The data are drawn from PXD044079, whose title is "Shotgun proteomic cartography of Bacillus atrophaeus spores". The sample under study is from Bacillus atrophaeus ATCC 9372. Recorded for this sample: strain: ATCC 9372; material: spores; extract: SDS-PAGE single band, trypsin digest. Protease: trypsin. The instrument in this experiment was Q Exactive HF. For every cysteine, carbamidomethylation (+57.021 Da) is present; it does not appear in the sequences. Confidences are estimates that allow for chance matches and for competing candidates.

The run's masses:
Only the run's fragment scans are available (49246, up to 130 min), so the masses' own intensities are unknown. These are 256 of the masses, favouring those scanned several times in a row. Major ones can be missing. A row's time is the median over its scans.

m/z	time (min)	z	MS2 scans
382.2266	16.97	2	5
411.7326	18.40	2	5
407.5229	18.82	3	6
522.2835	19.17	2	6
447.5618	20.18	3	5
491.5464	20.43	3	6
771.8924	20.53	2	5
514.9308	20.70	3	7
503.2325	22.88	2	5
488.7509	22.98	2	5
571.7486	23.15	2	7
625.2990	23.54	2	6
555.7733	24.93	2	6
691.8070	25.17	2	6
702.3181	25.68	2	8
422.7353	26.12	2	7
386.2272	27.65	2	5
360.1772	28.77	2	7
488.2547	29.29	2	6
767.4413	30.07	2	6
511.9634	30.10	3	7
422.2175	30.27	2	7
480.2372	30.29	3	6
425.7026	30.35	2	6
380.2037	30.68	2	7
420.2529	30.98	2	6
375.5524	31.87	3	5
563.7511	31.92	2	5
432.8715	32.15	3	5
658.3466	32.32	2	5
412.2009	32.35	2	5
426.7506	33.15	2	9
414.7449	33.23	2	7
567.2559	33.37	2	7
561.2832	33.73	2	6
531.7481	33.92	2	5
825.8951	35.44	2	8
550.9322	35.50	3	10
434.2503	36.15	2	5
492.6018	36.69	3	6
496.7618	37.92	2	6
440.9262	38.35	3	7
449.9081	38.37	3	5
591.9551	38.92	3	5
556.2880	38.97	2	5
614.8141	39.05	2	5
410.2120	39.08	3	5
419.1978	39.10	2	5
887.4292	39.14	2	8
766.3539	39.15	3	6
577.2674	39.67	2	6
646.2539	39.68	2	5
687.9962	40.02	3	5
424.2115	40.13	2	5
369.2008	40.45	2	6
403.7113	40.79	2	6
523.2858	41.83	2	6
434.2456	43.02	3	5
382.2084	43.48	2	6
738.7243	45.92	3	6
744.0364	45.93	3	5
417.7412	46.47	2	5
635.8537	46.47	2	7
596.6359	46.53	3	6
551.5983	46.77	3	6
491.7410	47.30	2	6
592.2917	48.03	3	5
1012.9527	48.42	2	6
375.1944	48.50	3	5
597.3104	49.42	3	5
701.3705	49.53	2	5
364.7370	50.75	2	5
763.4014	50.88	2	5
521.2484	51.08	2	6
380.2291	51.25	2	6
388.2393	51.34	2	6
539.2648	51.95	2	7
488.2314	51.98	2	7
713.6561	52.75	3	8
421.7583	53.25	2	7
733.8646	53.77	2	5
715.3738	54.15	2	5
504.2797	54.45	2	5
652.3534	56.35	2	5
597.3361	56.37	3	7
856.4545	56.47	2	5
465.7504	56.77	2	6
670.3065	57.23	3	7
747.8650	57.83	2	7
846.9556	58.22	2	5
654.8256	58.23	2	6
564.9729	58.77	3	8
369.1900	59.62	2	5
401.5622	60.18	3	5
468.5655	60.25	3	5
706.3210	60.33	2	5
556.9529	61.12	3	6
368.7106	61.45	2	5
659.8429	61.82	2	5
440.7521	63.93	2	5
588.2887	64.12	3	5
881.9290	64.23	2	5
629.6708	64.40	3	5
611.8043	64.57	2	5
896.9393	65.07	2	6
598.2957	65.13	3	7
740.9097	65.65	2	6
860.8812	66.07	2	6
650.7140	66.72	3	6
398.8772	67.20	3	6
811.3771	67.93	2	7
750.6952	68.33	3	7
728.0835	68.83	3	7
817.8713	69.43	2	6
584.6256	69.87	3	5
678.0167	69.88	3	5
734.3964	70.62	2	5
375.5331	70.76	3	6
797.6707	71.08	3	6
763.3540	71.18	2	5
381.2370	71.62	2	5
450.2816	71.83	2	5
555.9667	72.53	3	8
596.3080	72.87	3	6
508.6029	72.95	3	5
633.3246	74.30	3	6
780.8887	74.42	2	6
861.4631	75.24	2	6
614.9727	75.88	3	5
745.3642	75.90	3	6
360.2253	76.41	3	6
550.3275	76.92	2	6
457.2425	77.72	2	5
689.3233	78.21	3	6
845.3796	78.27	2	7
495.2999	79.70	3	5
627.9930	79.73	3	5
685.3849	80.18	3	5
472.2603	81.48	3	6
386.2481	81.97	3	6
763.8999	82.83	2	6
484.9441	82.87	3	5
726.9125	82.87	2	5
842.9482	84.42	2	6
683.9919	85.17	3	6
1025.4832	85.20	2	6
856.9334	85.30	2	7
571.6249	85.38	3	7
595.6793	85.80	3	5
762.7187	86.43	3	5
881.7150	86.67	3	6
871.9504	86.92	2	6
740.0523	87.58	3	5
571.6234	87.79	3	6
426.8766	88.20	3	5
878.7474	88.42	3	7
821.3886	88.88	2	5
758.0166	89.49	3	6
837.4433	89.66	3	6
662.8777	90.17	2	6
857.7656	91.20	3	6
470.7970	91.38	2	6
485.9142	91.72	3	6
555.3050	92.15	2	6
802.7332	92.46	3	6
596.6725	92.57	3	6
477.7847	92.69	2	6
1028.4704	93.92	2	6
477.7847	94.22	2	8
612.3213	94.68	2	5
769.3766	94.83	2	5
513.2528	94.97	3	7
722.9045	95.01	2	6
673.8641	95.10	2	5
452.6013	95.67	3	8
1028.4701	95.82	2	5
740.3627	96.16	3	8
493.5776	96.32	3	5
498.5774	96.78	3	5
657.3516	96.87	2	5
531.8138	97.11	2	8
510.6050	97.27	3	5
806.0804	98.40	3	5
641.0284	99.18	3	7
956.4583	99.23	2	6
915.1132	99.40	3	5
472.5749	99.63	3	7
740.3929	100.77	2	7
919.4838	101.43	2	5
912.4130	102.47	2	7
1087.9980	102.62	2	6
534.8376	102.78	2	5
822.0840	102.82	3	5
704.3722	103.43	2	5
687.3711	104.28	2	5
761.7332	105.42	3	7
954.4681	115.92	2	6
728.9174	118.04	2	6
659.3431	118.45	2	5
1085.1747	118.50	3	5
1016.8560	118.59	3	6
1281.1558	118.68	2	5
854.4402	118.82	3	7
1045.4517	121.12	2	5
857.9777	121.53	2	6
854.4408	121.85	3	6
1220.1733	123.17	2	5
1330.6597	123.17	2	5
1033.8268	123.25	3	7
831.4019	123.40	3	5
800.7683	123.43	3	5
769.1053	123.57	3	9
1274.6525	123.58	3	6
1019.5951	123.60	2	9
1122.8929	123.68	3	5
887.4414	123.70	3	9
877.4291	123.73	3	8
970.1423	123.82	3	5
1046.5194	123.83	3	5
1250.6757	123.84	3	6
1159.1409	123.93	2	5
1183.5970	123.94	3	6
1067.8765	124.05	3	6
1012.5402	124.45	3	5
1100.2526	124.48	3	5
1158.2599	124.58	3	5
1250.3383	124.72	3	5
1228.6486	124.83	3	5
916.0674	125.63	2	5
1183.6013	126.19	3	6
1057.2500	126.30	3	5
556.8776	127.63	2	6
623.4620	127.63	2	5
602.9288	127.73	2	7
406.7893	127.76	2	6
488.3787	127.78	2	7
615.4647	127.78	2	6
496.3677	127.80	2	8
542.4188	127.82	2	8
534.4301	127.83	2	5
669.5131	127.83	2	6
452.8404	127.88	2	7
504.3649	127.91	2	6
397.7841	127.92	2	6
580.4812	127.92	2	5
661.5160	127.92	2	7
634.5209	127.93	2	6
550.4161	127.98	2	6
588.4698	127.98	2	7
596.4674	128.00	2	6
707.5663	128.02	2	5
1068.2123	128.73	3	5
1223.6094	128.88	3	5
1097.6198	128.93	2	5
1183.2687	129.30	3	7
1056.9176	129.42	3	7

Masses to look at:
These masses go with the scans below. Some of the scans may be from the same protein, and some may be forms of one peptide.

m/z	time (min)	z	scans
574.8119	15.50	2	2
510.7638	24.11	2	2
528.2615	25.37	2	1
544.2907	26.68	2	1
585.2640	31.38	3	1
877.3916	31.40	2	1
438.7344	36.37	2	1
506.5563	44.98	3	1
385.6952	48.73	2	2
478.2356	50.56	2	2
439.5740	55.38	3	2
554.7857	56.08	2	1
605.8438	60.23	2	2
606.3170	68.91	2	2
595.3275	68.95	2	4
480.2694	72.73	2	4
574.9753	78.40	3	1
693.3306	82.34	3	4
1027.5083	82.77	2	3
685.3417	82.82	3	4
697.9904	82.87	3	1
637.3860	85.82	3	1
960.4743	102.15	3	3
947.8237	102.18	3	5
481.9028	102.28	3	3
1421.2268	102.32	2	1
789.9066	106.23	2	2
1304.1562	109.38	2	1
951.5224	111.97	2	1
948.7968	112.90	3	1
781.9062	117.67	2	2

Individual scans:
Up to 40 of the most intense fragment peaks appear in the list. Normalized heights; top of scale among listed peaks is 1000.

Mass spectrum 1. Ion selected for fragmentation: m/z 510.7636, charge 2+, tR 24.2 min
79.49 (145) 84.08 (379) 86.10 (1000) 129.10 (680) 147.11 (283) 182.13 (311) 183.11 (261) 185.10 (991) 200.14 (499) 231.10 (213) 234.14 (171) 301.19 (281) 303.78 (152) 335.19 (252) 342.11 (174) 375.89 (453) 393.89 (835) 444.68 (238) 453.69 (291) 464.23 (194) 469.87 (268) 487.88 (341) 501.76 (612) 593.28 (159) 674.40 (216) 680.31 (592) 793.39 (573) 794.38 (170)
Best hit: QVISEETSK
How sure: 0.99
Peaks accounted for:
84.08 K-NH3 immonium
86.10 L/I immonium
129.10 y1-H2O
147.11 y1
200.14 a2
231.10 int(ET)
234.14 y2
335.19 y3
464.23 y4
501.76 prec-H2O^2
593.28 y5
680.31 y6
793.39 y7

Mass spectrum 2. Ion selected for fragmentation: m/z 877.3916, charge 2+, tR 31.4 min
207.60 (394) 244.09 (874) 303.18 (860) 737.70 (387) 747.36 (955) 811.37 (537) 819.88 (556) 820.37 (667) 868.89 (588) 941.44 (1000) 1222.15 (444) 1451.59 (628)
Best hit: DQYYDKGHTEVDGAR
How sure: 0.90
Peaks accounted for:
244.09 b2
303.18 y3
747.36 y7
811.37 y14-NH3^2
819.88 y14^2
820.37 y14^2 M+1
868.89 prec-NH3^2
941.44 y9
1451.59 b12

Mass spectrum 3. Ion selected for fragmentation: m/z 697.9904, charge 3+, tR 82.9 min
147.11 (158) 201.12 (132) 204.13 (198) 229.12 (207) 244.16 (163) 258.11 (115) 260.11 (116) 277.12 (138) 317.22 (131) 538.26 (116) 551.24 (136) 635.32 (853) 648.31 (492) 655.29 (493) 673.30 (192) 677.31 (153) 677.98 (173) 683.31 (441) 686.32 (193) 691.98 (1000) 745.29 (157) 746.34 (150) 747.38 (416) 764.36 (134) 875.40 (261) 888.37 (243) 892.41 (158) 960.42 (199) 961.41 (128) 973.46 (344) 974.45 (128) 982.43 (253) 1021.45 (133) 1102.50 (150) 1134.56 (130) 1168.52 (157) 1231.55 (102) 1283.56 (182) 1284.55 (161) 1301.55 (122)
Best hit: SFRQEVPEEEYTIELGK plus a calcium ion in place of two protons (+37.947 Da), site not determined
How sure: 0.90
Peaks accounted for:
147.11 y1
204.13 y2
317.22 y3
551.24 y9-H2O^2
648.31 b5
673.30 y11^2
691.98 prec-H2O^3
747.38 b6
888.37 b14^2
973.46 b8
1102.50 b9
1231.55 b10

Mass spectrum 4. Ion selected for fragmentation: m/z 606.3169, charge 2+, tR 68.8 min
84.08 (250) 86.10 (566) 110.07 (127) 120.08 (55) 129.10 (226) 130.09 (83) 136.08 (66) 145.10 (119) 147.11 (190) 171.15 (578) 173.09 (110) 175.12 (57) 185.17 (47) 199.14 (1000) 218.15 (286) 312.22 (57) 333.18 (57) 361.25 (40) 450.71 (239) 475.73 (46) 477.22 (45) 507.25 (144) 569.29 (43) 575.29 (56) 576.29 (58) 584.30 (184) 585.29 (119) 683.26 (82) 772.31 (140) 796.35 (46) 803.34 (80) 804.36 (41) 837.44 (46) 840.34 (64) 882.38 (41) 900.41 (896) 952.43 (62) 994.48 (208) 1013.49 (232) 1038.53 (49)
Best hit: VVIPSTPYDAK, carrying a sodium ion in place of a proton (+21.982 Da) at an undetermined site
How sure: 0.90
Peaks accounted for:
84.08 K-NH3 immonium
86.10 L/I immonium
129.10 y1-H2O
130.09 y1-NH3
136.08 Y immonium
147.11 y1
171.15 a2
199.14 b2
218.15 y2
312.22 b3
450.71 y8^2
507.25 y9^2
683.26 int(PSTPYD(+21.98))
900.41 y8
994.48 b9
1013.49 y9

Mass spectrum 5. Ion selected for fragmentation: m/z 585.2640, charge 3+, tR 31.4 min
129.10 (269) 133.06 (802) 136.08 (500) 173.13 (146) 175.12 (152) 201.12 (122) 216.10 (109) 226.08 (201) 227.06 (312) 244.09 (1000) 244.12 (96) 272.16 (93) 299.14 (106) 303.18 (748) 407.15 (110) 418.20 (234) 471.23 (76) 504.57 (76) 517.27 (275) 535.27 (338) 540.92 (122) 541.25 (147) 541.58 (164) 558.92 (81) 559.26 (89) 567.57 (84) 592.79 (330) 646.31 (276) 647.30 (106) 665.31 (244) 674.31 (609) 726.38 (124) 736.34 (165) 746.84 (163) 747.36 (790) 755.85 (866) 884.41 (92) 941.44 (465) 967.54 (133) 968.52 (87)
The same neutral mass as scan 2, at another charge and at about the same time. Shared peaks include that scan's b2, y3, y7 and y9.
Best hit: DQYYDKGHTEVDGAR
How sure: 0.99
Peaks accounted for:
136.08 Y immonium
175.12 y1
216.10 a2
226.08 b2-H2O
227.06 b2-NH3
244.09 b2
303.18 y3
407.15 b3
418.20 y4
471.23 y9^2
517.27 y5
535.27 y10^2
592.79 y11^2
646.31 y6
665.31 y12-H2O^2
674.31 y12^2
746.84 y13-H2O^2
747.36 y7
755.85 y13^2
884.41 y8
941.44 y9

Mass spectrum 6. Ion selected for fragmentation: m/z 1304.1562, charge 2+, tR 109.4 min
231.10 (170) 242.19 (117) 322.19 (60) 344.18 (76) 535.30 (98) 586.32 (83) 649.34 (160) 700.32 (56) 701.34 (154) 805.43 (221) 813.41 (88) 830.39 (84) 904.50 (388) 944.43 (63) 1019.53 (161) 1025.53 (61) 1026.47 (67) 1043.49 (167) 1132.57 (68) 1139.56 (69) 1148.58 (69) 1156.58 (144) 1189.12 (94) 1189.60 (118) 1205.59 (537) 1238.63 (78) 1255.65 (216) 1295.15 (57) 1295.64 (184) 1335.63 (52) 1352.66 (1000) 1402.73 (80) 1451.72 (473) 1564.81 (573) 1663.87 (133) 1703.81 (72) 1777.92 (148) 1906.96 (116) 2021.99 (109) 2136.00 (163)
Best hit: TELKNDENVLVFGEDVGVNGGVFR
How sure: 0.99
Peaks accounted for:
231.10 b2
242.19 int(LK)
322.19 y2
344.18 b3
535.30 y5
586.32 b5
649.34 y6
701.34 b6
805.43 y8
830.39 b7
904.50 y9
944.43 b8
1019.53 y10
1026.47 b9-NH3
1043.49 b9
1132.57 y21^2
1139.56 b10-NH3
1156.58 b10
1189.12 y22^2
1205.59 y12
1238.63 b11-NH3
1255.65 b11
1295.15 prec-H2O^2
1295.64 prec-NH3^2
1335.63 y13-NH3
1352.66 y13
1451.72 y14
1564.81 y15
1663.87 y16
1703.81 b15
1777.92 y17
1906.96 y18
2021.99 y19

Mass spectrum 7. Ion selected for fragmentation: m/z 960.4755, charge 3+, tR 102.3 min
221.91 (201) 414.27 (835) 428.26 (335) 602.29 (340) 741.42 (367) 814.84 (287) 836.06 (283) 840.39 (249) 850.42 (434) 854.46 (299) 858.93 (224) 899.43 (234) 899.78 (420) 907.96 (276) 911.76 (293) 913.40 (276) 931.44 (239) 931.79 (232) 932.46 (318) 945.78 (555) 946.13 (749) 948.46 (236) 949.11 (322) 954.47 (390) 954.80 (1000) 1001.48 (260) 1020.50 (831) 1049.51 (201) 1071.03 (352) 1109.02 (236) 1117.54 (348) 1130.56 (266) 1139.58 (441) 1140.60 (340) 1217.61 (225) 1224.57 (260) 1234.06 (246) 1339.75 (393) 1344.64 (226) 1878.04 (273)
Best hit: SPFGGGVHTPELHADSLEGLVAQQPGLK with a potassium ion in place of a proton (+37.956 Da); the site is not settled
How sure: 0.40
Peaks accounted for:
414.27 y4
602.29 b7
741.42 y7
840.39 b9
954.47 prec-H2O^3
954.80 prec-NH3^3
1020.50 y19^2
1071.03 y20^2
1130.56 y21-H2O^2
1139.58 y21^2
1217.61 y23^2
1224.57 b24-H2O^2
1339.75 y13

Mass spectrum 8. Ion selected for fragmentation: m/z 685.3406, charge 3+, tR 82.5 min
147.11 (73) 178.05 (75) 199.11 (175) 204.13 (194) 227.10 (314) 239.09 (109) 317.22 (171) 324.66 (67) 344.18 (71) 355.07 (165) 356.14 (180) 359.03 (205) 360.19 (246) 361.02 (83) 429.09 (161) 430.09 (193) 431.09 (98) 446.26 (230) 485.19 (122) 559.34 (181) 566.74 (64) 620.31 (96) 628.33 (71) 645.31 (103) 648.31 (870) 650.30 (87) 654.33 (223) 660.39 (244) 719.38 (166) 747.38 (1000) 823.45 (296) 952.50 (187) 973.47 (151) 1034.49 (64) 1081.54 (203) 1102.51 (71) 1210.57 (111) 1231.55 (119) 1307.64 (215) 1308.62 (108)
Against scan 3, the neutral mass is about 37.95 Da lighter. The peaks in common include that scan's b5, b6, b8, b9, b10, y1, y2 and y3. Shifted by that mass, divided by the ion's charge: scan 3's y11^2 to 654.33.
Best hit: SFRQEVPEEEYTIELGK
How sure: 0.99
Peaks accounted for:
147.11 y1
199.11 int(PE-CO)
204.13 y2
227.10 int(PE)
317.22 y3
324.66 b5^2
344.18 int(TIE)
356.14 int(PEE)
446.26 y4
485.19 int(PEEE)
559.34 y5
645.31 y11-H2O^2
648.31 b5
654.33 y11^2
660.39 y6
719.38 a6
747.38 b6
823.45 y7
952.50 y8
973.47 b8
1081.54 y9
1102.51 b9
1210.57 y10
1231.55 b10
1307.64 y11

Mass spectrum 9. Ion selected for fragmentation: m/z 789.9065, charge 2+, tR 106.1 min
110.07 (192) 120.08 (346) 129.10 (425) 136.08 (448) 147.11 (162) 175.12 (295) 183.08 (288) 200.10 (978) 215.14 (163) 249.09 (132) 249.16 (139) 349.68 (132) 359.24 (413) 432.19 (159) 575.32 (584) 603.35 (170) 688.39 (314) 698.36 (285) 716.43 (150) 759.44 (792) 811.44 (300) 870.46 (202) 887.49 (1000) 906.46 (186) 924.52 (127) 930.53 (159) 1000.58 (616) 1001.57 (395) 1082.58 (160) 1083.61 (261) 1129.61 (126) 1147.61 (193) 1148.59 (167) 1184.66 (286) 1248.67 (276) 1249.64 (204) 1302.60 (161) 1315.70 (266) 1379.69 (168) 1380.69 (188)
Best hit: AQMTM(+15.99)IQAITDALR
How sure: 0.99
Peaks accounted for:
175.12 y1
183.08 b2-NH3
200.10 b2
215.14 int(IT)
249.09 int(TM(+15.99))
359.24 y3
432.19 b4
575.32 y5
688.39 y6
759.44 y7
870.46 y8-NH3
887.49 y8
1000.58 y9
1083.61 y10-CH4SO
1129.61 y10-H2O
1147.61 y10
1184.66 y11-CH4SO
1248.67 y11
1315.70 y12-CH4SO
1379.69 y12
1380.69 y12 M+1

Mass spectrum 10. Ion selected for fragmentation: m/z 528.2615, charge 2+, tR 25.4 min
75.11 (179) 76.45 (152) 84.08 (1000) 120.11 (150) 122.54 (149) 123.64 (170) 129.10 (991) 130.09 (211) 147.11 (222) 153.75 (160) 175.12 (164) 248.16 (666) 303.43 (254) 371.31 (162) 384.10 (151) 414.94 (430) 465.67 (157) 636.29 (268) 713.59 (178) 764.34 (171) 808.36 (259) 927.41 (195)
Best hit: KYQWSDTK
How sure: 0.99
Peaks accounted for:
84.08 K-NH3 immonium
129.10 y1-H2O
130.09 y1-NH3
147.11 y1
248.16 y2
636.29 y5
764.34 y6
808.36 b6
927.41 y7

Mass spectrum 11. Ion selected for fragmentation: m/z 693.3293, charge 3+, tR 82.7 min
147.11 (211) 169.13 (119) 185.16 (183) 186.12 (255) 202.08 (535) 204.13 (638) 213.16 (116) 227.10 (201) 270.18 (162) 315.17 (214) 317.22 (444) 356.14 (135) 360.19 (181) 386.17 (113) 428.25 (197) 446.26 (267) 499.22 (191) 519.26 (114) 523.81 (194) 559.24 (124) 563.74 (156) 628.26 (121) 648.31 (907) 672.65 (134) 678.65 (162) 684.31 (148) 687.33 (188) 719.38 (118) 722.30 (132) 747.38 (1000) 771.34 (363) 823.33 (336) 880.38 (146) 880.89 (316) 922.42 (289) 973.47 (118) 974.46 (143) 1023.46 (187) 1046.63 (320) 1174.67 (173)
Against scan 8, the neutral mass is about 23.97 Da heavier. Recurring here: scan 8's y1, y2, y3 and y4. Shifted by that mass: that scan's b6 to 771.34.
Best hit: SFRQEVPEEEYTIELGK with an aluminium ion in place of three protons (+23.958 Da) (unlocalised)
How sure: 0.90
Peaks accounted for:
147.11 y1
186.12 y2-H2O
204.13 y2
317.22 y3
356.14 int(PEE)
386.17 b6^2
428.25 y4-H2O
446.26 y4
499.22 b8^2
519.26 b4
563.74 b9^2
628.26 b10^2
687.33 prec-H2O^3
771.34 b6

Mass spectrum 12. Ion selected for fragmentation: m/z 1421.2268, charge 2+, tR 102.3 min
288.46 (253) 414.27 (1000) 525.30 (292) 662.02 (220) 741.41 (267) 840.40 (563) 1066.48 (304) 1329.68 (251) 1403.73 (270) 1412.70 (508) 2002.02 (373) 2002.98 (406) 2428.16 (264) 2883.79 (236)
Best hit: SPFGGGVHTPELHADSLEGLVAQQPGLK
How sure: 0.60
Peaks accounted for:
414.27 y4
525.30 y5-NH3
741.41 y7
840.40 b9
1066.48 b11
1412.70 prec-NH3^2
2002.02 y19
2428.16 b24

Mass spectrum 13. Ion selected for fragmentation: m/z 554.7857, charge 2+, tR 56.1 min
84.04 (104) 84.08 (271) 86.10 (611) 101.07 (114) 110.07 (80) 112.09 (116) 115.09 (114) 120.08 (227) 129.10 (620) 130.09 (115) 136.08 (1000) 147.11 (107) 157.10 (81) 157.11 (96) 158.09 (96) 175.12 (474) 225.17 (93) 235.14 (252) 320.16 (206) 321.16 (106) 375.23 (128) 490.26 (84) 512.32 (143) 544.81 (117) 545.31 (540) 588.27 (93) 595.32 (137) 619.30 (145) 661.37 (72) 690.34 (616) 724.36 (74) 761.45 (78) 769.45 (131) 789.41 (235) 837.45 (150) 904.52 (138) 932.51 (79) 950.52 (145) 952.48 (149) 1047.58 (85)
Best hit: GVYVAEDSIR
How sure: 0.99
Peaks accounted for:
84.04 E-H2O immonium
86.10 L/I immonium
112.09 R-NH3 immonium
129.10 a2
136.08 Y immonium
157.10 b2
157.11 y1-H2O
158.09 y1-NH3
175.12 y1
320.16 b3
375.23 y3
490.26 b5
619.30 b6
690.34 y6
789.41 y7
952.48 y8
Probable second peptide in the scan: RLIEIGSYR, charge 2, m/z 553.82; its peaks: b4 512.32, y5 595.32, y6 724.36, b7 769.45, y7 837.45, y8 950.52

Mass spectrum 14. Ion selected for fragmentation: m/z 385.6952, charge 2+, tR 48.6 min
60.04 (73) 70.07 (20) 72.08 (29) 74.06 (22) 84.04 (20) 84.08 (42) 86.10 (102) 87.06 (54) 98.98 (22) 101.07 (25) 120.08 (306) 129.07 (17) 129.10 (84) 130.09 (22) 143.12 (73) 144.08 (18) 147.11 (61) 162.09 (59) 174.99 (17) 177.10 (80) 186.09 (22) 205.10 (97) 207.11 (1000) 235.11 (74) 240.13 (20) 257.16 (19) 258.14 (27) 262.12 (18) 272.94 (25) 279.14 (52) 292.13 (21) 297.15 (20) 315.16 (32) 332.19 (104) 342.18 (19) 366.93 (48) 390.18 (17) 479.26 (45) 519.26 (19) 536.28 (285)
Best hit: SFGFGQK
How sure: 0.99
Peaks accounted for:
60.04 a1
84.04 Q-NH3 immonium
84.08 K-NH3 immonium
101.07 Q immonium
120.08 F immonium
129.10 y1-H2O
130.09 y1-NH3
147.11 y1
177.10 int(FG-CO)
186.09 int(GQ)
205.10 int(FG)
207.11 a2
235.11 b2
240.13 y4^2
257.16 y2-H2O
258.14 y2-NH3
262.12 int(GFG)
292.13 b3
315.16 y3-NH3
332.19 y3
342.18 y6^2
390.18 int(GFGQ)
479.26 y4
536.28 y5

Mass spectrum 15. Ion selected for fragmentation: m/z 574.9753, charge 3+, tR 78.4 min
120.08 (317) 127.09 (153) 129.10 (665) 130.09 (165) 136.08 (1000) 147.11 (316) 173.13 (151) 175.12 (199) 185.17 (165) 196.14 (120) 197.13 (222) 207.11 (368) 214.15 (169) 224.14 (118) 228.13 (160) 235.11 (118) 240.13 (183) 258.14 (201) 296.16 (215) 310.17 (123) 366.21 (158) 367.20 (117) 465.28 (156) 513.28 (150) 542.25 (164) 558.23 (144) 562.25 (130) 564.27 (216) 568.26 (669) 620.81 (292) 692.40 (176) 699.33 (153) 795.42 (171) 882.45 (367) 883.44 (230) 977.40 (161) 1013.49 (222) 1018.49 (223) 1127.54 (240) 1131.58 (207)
Best hit: QLAAVLNMSEEKVYK
How sure: 0.99
Peaks accounted for:
129.10 y1-H2O
130.09 y1-NH3
136.08 Y immonium
147.11 y1
214.15 a2
224.14 b2-H2O
228.13 int(LN)
240.13 int(EK-H2O)
258.14 int(EK)
296.16 b3-NH3
310.17 y2
366.21 b4-H2O
367.20 b4-NH3
465.28 b5-H2O
564.27 y9^2
620.81 y10^2
692.40 b7-H2O
795.42 y6
882.45 y7
1013.49 y8
1127.54 y9

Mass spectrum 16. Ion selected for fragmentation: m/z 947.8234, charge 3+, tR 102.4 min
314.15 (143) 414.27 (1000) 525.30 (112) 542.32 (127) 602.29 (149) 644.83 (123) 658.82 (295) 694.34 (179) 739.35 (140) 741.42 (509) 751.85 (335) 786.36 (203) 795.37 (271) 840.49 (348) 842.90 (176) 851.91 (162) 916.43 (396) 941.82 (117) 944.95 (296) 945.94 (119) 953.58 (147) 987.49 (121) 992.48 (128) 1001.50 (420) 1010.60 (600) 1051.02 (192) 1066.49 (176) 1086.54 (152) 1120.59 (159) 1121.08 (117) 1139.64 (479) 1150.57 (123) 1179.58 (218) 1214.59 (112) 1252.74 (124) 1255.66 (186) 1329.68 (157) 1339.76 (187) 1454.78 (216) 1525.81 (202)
Best hit: SPFGGGVHTPELHADSLEGLVAQQPGLK
How sure: 0.99
Peaks accounted for:
314.15 b3-H2O
414.27 y4
525.30 y5-NH3
542.32 y5
602.29 b7
658.82 b13^2
694.34 b14^2
739.35 b8
741.42 y7
751.85 b15^2
786.36 b16-H2O^2
795.37 b16^2
840.49 y8
842.90 b17-H2O^2
851.91 b17^2
916.43 b18^2
941.82 prec-H2O^3
944.95 b19^2
953.58 y9
992.48 b20-H2O^2
1001.50 b20^2
1010.60 y10
1051.02 b21^2
1066.49 b11
1086.54 b22^2
1120.59 y21^2
1139.64 y11
1150.57 b23^2
1179.58 b12
1214.59 b24^2
1252.74 y12
1255.66 y25^2
1339.76 y13
1454.78 y14
1525.81 y15

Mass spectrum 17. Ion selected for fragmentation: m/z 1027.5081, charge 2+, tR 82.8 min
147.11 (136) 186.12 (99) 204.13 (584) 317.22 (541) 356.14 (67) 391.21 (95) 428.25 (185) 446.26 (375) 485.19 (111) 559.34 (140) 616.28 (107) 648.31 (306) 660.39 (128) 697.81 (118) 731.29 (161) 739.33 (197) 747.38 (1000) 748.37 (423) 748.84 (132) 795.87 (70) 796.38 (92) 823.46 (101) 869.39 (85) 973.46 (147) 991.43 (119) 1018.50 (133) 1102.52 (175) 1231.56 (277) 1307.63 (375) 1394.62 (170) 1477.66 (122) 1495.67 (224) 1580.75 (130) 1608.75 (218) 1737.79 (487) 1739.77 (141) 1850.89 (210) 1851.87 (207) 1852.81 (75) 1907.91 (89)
Same neutral mass as scan 8, in a different charge state and at about the same time. Recurring here: scan 8's y1, y2, y3, y4, y5, y6, y7 and y11.
Best hit: SFRQEVPEEEYTIELGK
How sure: 0.99
Peaks accounted for:
147.11 y1
186.12 y2-H2O
204.13 y2
317.22 y3
356.14 int(PEE)
391.21 b3
428.25 y4-H2O
446.26 y4
485.19 int(PEEE)
559.34 y5
616.28 b10^2
648.31 b5
660.39 y6
697.81 b11^2
739.33 b12-H2O^2
747.38 b6
795.87 b13-H2O^2
796.38 b13-H2O^2 M+1
823.46 y7
869.39 b14^2
973.46 b8
1018.50 prec-H2O^2
1102.52 b9
1231.56 b10
1307.63 y11
1394.62 b11
1477.66 b12-H2O
1495.67 b12
1580.75 a13
1608.75 b13
1737.79 b14
1850.89 b15
1907.91 b16

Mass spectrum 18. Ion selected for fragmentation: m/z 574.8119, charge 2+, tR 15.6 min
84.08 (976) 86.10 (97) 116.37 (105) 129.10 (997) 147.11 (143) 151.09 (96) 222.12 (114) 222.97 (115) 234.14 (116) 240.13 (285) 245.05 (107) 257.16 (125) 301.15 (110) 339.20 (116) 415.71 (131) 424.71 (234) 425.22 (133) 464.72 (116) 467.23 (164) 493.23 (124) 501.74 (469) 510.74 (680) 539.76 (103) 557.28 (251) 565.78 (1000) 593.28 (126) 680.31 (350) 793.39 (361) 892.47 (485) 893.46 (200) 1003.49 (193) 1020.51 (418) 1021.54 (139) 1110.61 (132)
Compared with scan 1, this peptide measures about 128.10 Da heavier. Shared peaks include scan 1's y1, y2, y5, y6 and y7.
Best hit: KQVISEETSK
How sure: 0.99
Peaks accounted for:
84.08 K-NH3 immonium
86.10 L/I immonium
129.10 y1-H2O
147.11 y1
234.14 y2
240.13 b2-NH3
257.16 b2
339.20 b3-NH3
593.28 y5
680.31 y6
793.39 y7
892.47 y8
1003.49 y9-NH3
1020.51 y9

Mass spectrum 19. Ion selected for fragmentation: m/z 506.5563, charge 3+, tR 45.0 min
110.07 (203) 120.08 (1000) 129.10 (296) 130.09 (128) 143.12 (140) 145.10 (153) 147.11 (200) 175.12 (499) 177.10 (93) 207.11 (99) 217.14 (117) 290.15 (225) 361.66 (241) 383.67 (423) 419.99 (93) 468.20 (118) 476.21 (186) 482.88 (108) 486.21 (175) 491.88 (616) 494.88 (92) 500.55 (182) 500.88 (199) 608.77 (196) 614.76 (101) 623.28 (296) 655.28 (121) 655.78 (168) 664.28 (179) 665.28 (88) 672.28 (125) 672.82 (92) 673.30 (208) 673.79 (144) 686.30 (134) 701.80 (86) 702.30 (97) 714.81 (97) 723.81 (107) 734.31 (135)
Best hit: ATEGLQKEFGEDR + a calcium ion in place of two protons (+37.947 Da) (site open)
How sure: 0.90
Peaks accounted for:
120.08 F immonium
145.10 a2
175.12 y1
290.15 y2
383.67 b7^2
476.21 y4
482.88 y12^3
500.55 prec-H2O^3
500.88 prec-NH3^3
614.76 b11^2
623.28 y5
664.28 y11-H2O^2
672.28 b12^2
714.81 y12-H2O^2
723.81 y12^2
734.31 y6-H2O

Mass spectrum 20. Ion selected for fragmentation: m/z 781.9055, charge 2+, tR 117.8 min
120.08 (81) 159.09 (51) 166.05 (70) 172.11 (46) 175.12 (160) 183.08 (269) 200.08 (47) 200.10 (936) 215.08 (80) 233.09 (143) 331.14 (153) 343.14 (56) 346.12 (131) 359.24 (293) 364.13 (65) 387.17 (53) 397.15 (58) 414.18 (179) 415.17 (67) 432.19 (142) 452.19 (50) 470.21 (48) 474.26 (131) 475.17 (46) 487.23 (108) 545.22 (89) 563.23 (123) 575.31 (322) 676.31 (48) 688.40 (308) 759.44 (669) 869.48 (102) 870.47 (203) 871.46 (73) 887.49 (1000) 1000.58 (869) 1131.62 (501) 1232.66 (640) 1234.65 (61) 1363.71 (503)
Compared with scan 9, the neutral mass is about 16.00 Da lighter. The peaks in common include scan 9's b4, y1, y3, y5, y6, y7, y8 and y9. Moved by the same mass: scan 9's y10 to 1131.62, y11 to 1232.66, y12 to 1363.71.
Best hit: AQMTMIQAITDALR
How sure: 0.99
Peaks accounted for:
172.11 a2
175.12 y1
183.08 b2-NH3
200.10 b2
215.08 int(MT-H2O)
233.09 int(MT)
331.14 b3
346.12 int(MTM-H2O)
359.24 y3
364.13 int(MTM)
414.18 b4-H2O
432.19 b4
474.26 y4
545.22 b5-H2O
563.23 b5
575.31 y5
676.31 b6
688.40 y6
759.44 y7
869.48 y8-H2O
870.47 y8-NH3
887.49 y8
1000.58 y9
1131.62 y10
1232.66 y11
1363.71 y12

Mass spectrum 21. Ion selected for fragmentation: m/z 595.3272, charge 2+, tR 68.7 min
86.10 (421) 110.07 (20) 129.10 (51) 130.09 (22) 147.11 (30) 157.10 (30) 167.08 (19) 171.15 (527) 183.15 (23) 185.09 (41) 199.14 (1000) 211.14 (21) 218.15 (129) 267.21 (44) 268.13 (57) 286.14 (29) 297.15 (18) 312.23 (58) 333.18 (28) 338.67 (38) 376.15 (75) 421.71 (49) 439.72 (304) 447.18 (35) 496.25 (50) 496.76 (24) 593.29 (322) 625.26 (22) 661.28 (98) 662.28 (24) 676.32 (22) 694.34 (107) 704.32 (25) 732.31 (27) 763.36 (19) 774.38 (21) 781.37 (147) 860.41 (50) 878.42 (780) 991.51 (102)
Relative to scan 4, this peptide measures about 21.98 Da lighter. Shared peaks include scan 4's b2, b3, y1 and y2. Moved by the same mass, divided by the ion's charge: scan 4's y8 to 878.42, y8^2 to 439.72, y9 to 991.51.
Best hit: VVIPSTPYDAK
How sure: 0.99
Peaks accounted for:
86.10 L/I immonium
129.10 y1-H2O
130.09 y1-NH3
147.11 y1
157.10 int(PS-CO)
167.08 int(PS-H2O)
171.15 a2
183.15 int(IP-CO)
185.09 int(PS)
199.14 b2
211.14 int(IP)
218.15 y2
268.13 int(PST-H2O)
286.14 int(PST)
297.15 y5^2
312.23 b3
333.18 y3
338.67 y6-H2O^2
376.15 int(PYD)
439.72 y8^2
447.18 int(PYDA)
593.29 y5
661.28 int(PSTPYD)
676.32 y6-H2O
694.34 y6
763.36 y7-H2O
781.37 y7
860.41 y8-H2O
878.42 y8
991.51 y9

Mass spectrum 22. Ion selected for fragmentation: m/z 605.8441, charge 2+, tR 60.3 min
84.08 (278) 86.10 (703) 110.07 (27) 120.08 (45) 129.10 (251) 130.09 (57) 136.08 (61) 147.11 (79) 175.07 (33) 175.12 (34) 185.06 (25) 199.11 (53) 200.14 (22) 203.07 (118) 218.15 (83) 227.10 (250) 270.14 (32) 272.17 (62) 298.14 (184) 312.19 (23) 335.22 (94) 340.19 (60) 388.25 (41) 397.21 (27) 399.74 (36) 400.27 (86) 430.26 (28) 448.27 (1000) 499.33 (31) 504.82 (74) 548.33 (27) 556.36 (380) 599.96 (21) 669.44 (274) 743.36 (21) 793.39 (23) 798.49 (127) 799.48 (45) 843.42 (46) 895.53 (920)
Best hit: DSLPEIGVKPR
How sure: 0.99
Peaks accounted for:
84.08 K-NH3 immonium
86.10 L/I immonium
175.07 a2
175.12 y1
185.06 b2-H2O
199.11 int(PE-CO)
203.07 b2
227.10 int(PE)
272.17 y2
298.14 b3-H2O
335.22 y6^2
340.19 int(LPE)
397.21 int(PEIG)
399.74 y7^2
400.27 y3
448.27 y8^2
504.82 y9^2
548.33 y10^2
556.36 y5
669.44 y6
798.49 y7
895.53 y8

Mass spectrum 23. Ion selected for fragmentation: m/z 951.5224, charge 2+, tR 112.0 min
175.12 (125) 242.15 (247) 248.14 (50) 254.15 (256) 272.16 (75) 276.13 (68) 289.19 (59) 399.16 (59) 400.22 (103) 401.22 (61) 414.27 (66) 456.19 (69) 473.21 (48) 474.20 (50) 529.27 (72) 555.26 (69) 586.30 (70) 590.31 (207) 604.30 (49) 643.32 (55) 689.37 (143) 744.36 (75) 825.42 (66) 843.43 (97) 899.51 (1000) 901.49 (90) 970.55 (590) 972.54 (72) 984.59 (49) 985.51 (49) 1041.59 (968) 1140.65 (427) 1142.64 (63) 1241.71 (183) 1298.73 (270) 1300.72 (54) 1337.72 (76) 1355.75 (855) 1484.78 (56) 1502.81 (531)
Best hit: GTIQFGGTVAAPIVGNIMR
How sure: 0.90
Peaks accounted for:
175.12 y1
242.15 int(IQ)
248.14 int(QF-CO)
254.15 b3-H2O
272.16 b3
276.13 int(QF)
400.22 b4
529.27 b5-H2O
586.30 b6-H2O
590.31 y5
604.30 b6
643.32 b7-H2O
689.37 y6
843.43 b9-H2O
899.51 y8
970.55 y9
985.51 b11-H2O
1041.59 y10
1140.65 y11
1241.71 y12
1298.73 y13
1355.75 y14
1502.81 y15

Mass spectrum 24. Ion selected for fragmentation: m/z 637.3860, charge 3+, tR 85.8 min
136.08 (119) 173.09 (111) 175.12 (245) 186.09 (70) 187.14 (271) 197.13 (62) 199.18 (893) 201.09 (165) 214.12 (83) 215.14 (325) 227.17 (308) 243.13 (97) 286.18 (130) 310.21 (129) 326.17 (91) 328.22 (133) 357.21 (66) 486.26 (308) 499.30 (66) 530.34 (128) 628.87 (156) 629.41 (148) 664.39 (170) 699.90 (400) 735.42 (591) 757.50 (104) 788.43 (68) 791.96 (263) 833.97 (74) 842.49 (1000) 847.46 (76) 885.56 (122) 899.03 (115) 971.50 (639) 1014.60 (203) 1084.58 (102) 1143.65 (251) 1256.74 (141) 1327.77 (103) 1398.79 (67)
Best hit: IITLAAALEEQKVNLKR
How sure: 0.99
Peaks accounted for:
175.12 y1
187.14 int(IT-CO)
197.13 int(IT-H2O)
199.18 a2
214.12 int(VN)
215.14 int(IT)
227.17 b2
243.13 int(LE)
286.18 int(TLA)
310.21 b3-H2O
328.22 b3
357.21 int(TLAA)
499.30 y8-NH3^2
530.34 y4
628.87 y10^2
629.41 y5
664.39 y11^2
699.90 y12^2
735.42 y13^2
757.50 y6
791.96 y14^2
833.97 y15-NH3^2
842.49 y15^2
885.56 y7
899.03 y16^2
1014.60 y8
1143.65 y9
1256.74 y10
1327.77 y11
1398.79 y12

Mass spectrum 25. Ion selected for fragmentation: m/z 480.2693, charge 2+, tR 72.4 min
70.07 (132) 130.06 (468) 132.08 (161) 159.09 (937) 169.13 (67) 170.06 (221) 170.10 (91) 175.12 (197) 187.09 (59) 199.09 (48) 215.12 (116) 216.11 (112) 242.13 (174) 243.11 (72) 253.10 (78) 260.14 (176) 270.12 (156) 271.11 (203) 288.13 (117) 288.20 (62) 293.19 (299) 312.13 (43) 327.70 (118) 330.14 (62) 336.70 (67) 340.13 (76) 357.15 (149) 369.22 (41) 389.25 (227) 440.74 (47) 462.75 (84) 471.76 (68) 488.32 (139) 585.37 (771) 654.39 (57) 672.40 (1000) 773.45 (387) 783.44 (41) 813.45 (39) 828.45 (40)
Best hit: WTSPVTIR
How sure: 0.99
Peaks accounted for:
70.07 P immonium
159.09 W immonium
175.12 y1
260.14 a2
270.12 b2-H2O
288.13 b2
288.20 y2
293.19 y5^2
327.70 y6-H2O^2
336.70 y6^2
357.15 b3-H2O
389.25 y3
471.76 prec-NH3^2
488.32 y4
585.37 y5
654.39 y6-H2O
672.40 y6
773.45 y7

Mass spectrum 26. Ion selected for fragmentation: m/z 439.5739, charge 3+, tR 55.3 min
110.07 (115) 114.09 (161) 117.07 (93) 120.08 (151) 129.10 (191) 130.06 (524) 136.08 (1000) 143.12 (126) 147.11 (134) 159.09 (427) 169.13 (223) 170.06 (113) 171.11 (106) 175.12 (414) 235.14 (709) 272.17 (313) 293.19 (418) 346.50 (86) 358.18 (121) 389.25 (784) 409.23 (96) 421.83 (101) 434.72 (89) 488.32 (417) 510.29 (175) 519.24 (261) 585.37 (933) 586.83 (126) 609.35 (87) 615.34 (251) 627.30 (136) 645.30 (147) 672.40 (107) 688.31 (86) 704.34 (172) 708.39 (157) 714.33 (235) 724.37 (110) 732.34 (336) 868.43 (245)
Against scan 25, this peptide measures about 357.18 Da heavier. Recurring here: scan 25's y1, y3, y4, y5, y5^2 and y6. Shifted by that mass: scan 25's b2 to 645.30 (b6 here).
Best hit: SGGRWTSPVTIR
How sure: 0.99
Peaks accounted for:
117.07 a2
159.09 W immonium
175.12 y1
293.19 y5^2
358.18 b4
389.25 y3
488.32 y4
585.37 y5
586.83 y10^2
615.34 y11^2
627.30 b6-H2O
645.30 b6
672.40 y6
704.34 a7
714.33 b7-H2O
732.34 b7

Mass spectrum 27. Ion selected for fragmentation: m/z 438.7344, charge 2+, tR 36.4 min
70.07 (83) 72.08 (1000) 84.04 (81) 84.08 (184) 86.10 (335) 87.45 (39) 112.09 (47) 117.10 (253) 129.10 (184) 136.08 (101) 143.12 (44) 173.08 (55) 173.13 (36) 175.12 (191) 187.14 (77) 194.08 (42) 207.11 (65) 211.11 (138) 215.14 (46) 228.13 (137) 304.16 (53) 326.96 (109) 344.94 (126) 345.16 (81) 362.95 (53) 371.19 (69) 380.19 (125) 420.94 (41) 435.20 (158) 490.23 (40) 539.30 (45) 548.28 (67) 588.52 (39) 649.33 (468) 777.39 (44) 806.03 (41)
Best hit: VQTIMER
How sure: 0.99
Peaks accounted for:
72.08 V immonium
84.04 E-H2O immonium
86.10 L/I immonium
112.09 R-NH3 immonium
175.12 y1
187.14 int(TI-CO)
211.11 b2-NH3
215.14 int(TI)
228.13 b2
304.16 y2
380.19 y6-H2O^2
435.20 y3
548.28 y4
649.33 y5
777.39 y6

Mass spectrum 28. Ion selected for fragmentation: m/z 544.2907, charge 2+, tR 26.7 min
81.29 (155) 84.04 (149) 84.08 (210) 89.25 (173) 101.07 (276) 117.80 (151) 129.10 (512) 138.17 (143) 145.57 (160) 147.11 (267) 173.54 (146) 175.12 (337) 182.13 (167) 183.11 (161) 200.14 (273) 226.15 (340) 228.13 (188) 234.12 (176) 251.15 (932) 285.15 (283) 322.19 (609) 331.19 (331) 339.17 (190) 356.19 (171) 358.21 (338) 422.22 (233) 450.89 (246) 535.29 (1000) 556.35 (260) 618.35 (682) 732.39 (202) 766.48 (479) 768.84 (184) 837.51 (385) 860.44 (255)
Best hit: QVQNPVSTSK
How sure: 0.99
Peaks accounted for:
84.04 Q-NH3 immonium
84.08 K-NH3 immonium
101.07 a1
129.10 y1-H2O
147.11 y1
200.14 a2
228.13 b2
339.17 b3-NH3
356.19 b3
422.22 y4
535.29 prec-H2O^2
618.35 y6
732.39 y7
860.44 y8
Probable second peptide in the scan: LHAPIPKPSK, charge 2, m/z 544.33; its peaks: b2 251.15, b3 322.19, y3 331.19, y5 556.35, y7 766.48, y8 837.51

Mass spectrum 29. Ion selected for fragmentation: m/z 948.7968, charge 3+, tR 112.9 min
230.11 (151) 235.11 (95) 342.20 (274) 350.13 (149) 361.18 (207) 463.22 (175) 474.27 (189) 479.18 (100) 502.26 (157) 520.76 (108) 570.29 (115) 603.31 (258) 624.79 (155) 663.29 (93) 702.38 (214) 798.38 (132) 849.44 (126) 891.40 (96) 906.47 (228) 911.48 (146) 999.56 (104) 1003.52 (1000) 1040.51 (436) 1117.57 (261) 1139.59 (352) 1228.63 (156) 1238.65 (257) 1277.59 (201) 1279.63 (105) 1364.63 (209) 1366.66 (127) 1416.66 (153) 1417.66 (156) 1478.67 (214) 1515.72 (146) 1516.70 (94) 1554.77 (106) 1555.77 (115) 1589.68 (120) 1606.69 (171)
Best hit: GGHGLQTFLEVVQNSCNPGFVELGER
How sure: 0.99
Peaks accounted for:
230.11 int(QT)
342.20 int(LEV)
361.18 y3
474.27 y4
502.26 y9^2
520.76 b10^2
570.29 b11^2
603.31 y5
702.38 y6
798.38 b8
849.44 y7
906.47 y8
911.48 b9
1003.52 y9
1040.51 b10
1117.57 y10
1139.59 b11
1238.65 b12
1277.59 y11
1364.63 y12
1478.67 y13
1589.68 y14-NH3

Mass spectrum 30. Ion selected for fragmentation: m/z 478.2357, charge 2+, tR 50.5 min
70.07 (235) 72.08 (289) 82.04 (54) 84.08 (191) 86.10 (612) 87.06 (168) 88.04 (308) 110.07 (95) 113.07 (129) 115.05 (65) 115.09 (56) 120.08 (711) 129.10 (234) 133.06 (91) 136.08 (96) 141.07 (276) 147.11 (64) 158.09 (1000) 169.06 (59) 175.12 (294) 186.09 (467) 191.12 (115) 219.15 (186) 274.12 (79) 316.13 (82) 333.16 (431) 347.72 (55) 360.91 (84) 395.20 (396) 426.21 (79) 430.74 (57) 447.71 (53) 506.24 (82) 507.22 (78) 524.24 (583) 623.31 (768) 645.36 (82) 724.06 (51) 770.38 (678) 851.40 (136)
Best hit: NAFVEGYR
How sure: 0.99
Peaks accounted for:
72.08 V immonium
87.06 a1
120.08 F immonium
136.08 Y immonium
158.09 a2
169.06 b2-NH3
175.12 y1
186.09 b2
316.13 b3-NH3
333.16 b3
395.20 y3
506.24 y4-H2O
507.22 y4-NH3
524.24 y4
623.31 y5
770.38 y6

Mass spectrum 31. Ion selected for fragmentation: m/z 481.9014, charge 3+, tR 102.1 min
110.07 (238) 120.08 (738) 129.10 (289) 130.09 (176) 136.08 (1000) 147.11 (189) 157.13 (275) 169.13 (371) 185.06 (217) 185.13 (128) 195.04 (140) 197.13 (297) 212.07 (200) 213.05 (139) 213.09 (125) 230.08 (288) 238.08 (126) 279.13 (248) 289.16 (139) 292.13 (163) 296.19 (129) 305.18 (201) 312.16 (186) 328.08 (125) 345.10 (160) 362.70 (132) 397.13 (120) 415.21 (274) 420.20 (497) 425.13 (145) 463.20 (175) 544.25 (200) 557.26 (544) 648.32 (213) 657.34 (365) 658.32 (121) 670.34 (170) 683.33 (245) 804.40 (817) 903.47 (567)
Best hit: DNDPVVFLEHMK
How sure: 0.99
Peaks accounted for:
110.07 H immonium
120.08 F immonium
129.10 y1-H2O
130.09 y1-NH3
147.11 y1
169.13 int(PV-CO)
197.13 int(PV)
212.07 b2-H2O
213.05 b2-NH3
213.09 int(DP)
230.08 b2
296.19 int(PVV)
312.16 int(DPV)
328.08 b3-NH3
345.10 b3
415.21 y3
425.13 b4-NH3
544.25 y4
657.34 y5
804.40 y6
903.47 y7

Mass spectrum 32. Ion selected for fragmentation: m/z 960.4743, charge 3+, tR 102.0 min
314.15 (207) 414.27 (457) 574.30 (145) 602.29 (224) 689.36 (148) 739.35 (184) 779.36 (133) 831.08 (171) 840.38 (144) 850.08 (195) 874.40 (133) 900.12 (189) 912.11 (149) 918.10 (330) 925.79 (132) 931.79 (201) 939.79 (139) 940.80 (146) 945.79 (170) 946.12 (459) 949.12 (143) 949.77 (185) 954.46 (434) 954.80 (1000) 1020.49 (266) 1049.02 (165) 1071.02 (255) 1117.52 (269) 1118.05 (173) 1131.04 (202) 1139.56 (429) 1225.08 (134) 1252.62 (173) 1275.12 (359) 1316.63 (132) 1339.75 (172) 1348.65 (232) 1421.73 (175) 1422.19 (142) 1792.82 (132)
Best hit: SPFGGGVHTPELHADSLEGLVAQQPGLK plus a potassium ion in place of a proton (+37.956 Da), site not determined
How sure: 0.40
Peaks accounted for:
314.15 b3-H2O
414.27 y4
602.29 b7
739.35 b8
840.38 b9
850.08 y25^3
954.46 prec-H2O^3
954.80 prec-NH3^3
1020.49 y19^2
1071.02 y20^2
1131.04 y21-NH3^2
1139.56 y21^2
1225.08 b24-NH3^2
1316.63 b13
1339.75 y13

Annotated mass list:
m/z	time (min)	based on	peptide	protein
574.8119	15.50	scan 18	KQVISEETSK	serine-type D-Ala-D-Ala carboxypeptidase (A0ABM5LW03)
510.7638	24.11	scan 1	QVISEETSK	serine-type D-Ala-D-Ala carboxypeptidase (A0ABM5LW03)
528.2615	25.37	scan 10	KYQWSDTK	serine-type D-Ala-D-Ala carboxypeptidase (A0ABM5LW03)
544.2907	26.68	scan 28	QVQNPVSTSK	serine-type D-Ala-D-Ala carboxypeptidase (A0ABM5LW03)
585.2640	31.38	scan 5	DQYYDKGHTEVDGAR	serine-type D-Ala-D-Ala carboxypeptidase (A0ABM5LW03)
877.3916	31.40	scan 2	DQYYDKGHTEVDGAR	serine-type D-Ala-D-Ala carboxypeptidase (A0ABM5LW03)
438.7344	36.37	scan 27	VQTIMER	serine-type D-Ala-D-Ala carboxypeptidase (A0ABM5LW03)
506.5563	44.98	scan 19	ATEGLQKEFGEDR with a calcium ion in place of two protons (+37.947 Da); the site is not settled	Pyruvate dehydrogenase (E1 subunit beta) (A0ABN3ZBK5)
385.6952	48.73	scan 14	SFGFGQK	serine-type D-Ala-D-Ala carboxypeptidase (A0ABM5LW03)
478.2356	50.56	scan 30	NAFVEGYR	serine-type D-Ala-D-Ala carboxypeptidase (A0ABM5LW03)
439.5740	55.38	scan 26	SGGRWTSPVTIR	Pyruvate dehydrogenase (E1 subunit beta) (A0ABN3ZBK5)
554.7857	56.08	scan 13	GVYVAEDSIR	serine-type D-Ala-D-Ala carboxypeptidase (A0ABM5LW03)
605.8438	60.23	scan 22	DSLPEIGVKPR	serine-type D-Ala-D-Ala carboxypeptidase (A0ABM5LW03)
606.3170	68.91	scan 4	VVIPSTPYDAK + a sodium ion in place of a proton (+21.982 Da) (site open)	Pyruvate dehydrogenase (E1 subunit beta) (A0ABN3ZBK5)
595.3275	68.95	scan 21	VVIPSTPYDAK	Pyruvate dehydrogenase (E1 subunit beta) (A0ABN3ZBK5)
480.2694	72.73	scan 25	WTSPVTIR	Pyruvate dehydrogenase (E1 subunit beta) (A0ABN3ZBK5)
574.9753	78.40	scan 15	QLAAVLNMSEEKVYK	serine-type D-Ala-D-Ala carboxypeptidase (A0ABM5LW03)
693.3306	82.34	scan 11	SFRQEVPEEEYTIELGK, carrying an aluminium ion in place of three protons (+23.958 Da) at an undetermined site	Pyruvate dehydrogenase (E1 subunit beta) (A0ABN3ZBK5)
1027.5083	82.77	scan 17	SFRQEVPEEEYTIELGK	Pyruvate dehydrogenase (E1 subunit beta) (A0ABN3ZBK5)
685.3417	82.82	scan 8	SFRQEVPEEEYTIELGK	Pyruvate dehydrogenase (E1 subunit beta) (A0ABN3ZBK5)
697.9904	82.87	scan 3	SFRQEVPEEEYTIELGK + a calcium ion in place of two protons (+37.947 Da) (site open)	Pyruvate dehydrogenase (E1 subunit beta) (A0ABN3ZBK5)
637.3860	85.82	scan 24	IITLAAALEEQKVNLKR	serine-type D-Ala-D-Ala carboxypeptidase (A0ABM5LW03)
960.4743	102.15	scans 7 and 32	SPFGGGVHTPELHADSLEGLVAQQPGLK and a potassium ion in place of a proton (+37.956 Da), position not fixed by the fragments (only a guess)	Pyruvate dehydrogenase (E1 subunit beta) (A0ABN3ZBK5), if the peptide is right
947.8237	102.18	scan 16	SPFGGGVHTPELHADSLEGLVAQQPGLK	Pyruvate dehydrogenase (E1 subunit beta) (A0ABN3ZBK5)
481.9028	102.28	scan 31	DNDPVVFLEHMK	Pyruvate dehydrogenase (E1 subunit beta) (A0ABN3ZBK5)
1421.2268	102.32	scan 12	SPFGGGVHTPELHADSLEGLVAQQPGLK (uncertain)	Pyruvate dehydrogenase (E1 subunit beta) (A0ABN3ZBK5), if the peptide is right
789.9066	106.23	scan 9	AQMTM(+15.99)IQAITDALR	Pyruvate dehydrogenase (E1 subunit beta) (A0ABN3ZBK5)
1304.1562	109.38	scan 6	TELKNDENVLVFGEDVGVNGGVFR	Pyruvate dehydrogenase (E1 subunit beta) (A0ABN3ZBK5)
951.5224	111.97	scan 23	GTIQFGGTVAAPIVGNIMR	serine-type D-Ala-D-Ala carboxypeptidase (A0ABM5LW03)
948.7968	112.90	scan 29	GGHGLQTFLEVVQNSCNPGFVELGER	serine-type D-Ala-D-Ala carboxypeptidase (A0ABM5LW03)
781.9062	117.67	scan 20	AQMTMIQAITDALR	Pyruvate dehydrogenase (E1 subunit beta) (A0ABN3ZBK5)

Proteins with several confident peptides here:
- Scans 1, 2, 5, 10, 13, 14, 15, 18, 22, 23, 24, 27, 28, 29 and 30: 14 peptides of serine-type D-Ala-D-Ala carboxypeptidase (BATR1942_05375, A0ABM5LW03). These scans cover residues 85-109, 142-151, 226-232, 298-329, 336-361, 373-379, 459-468, 485-492, 539-568 and 575-582 of its 639 residues.
- Scans 3, 4, 6, 8, 9, 11, 16, 17, 19, 20, 21, 25, 26 and 31: 9 peptides of Pyruvate dehydrogenase (E1 subunit beta) (BATR1942_05065, A0ABN3ZBK5). These scans cover residues 2-52, 105-155, 164-175 and 179-195 of its 325 residues. Scans 7, 12 and 32 may belong here too.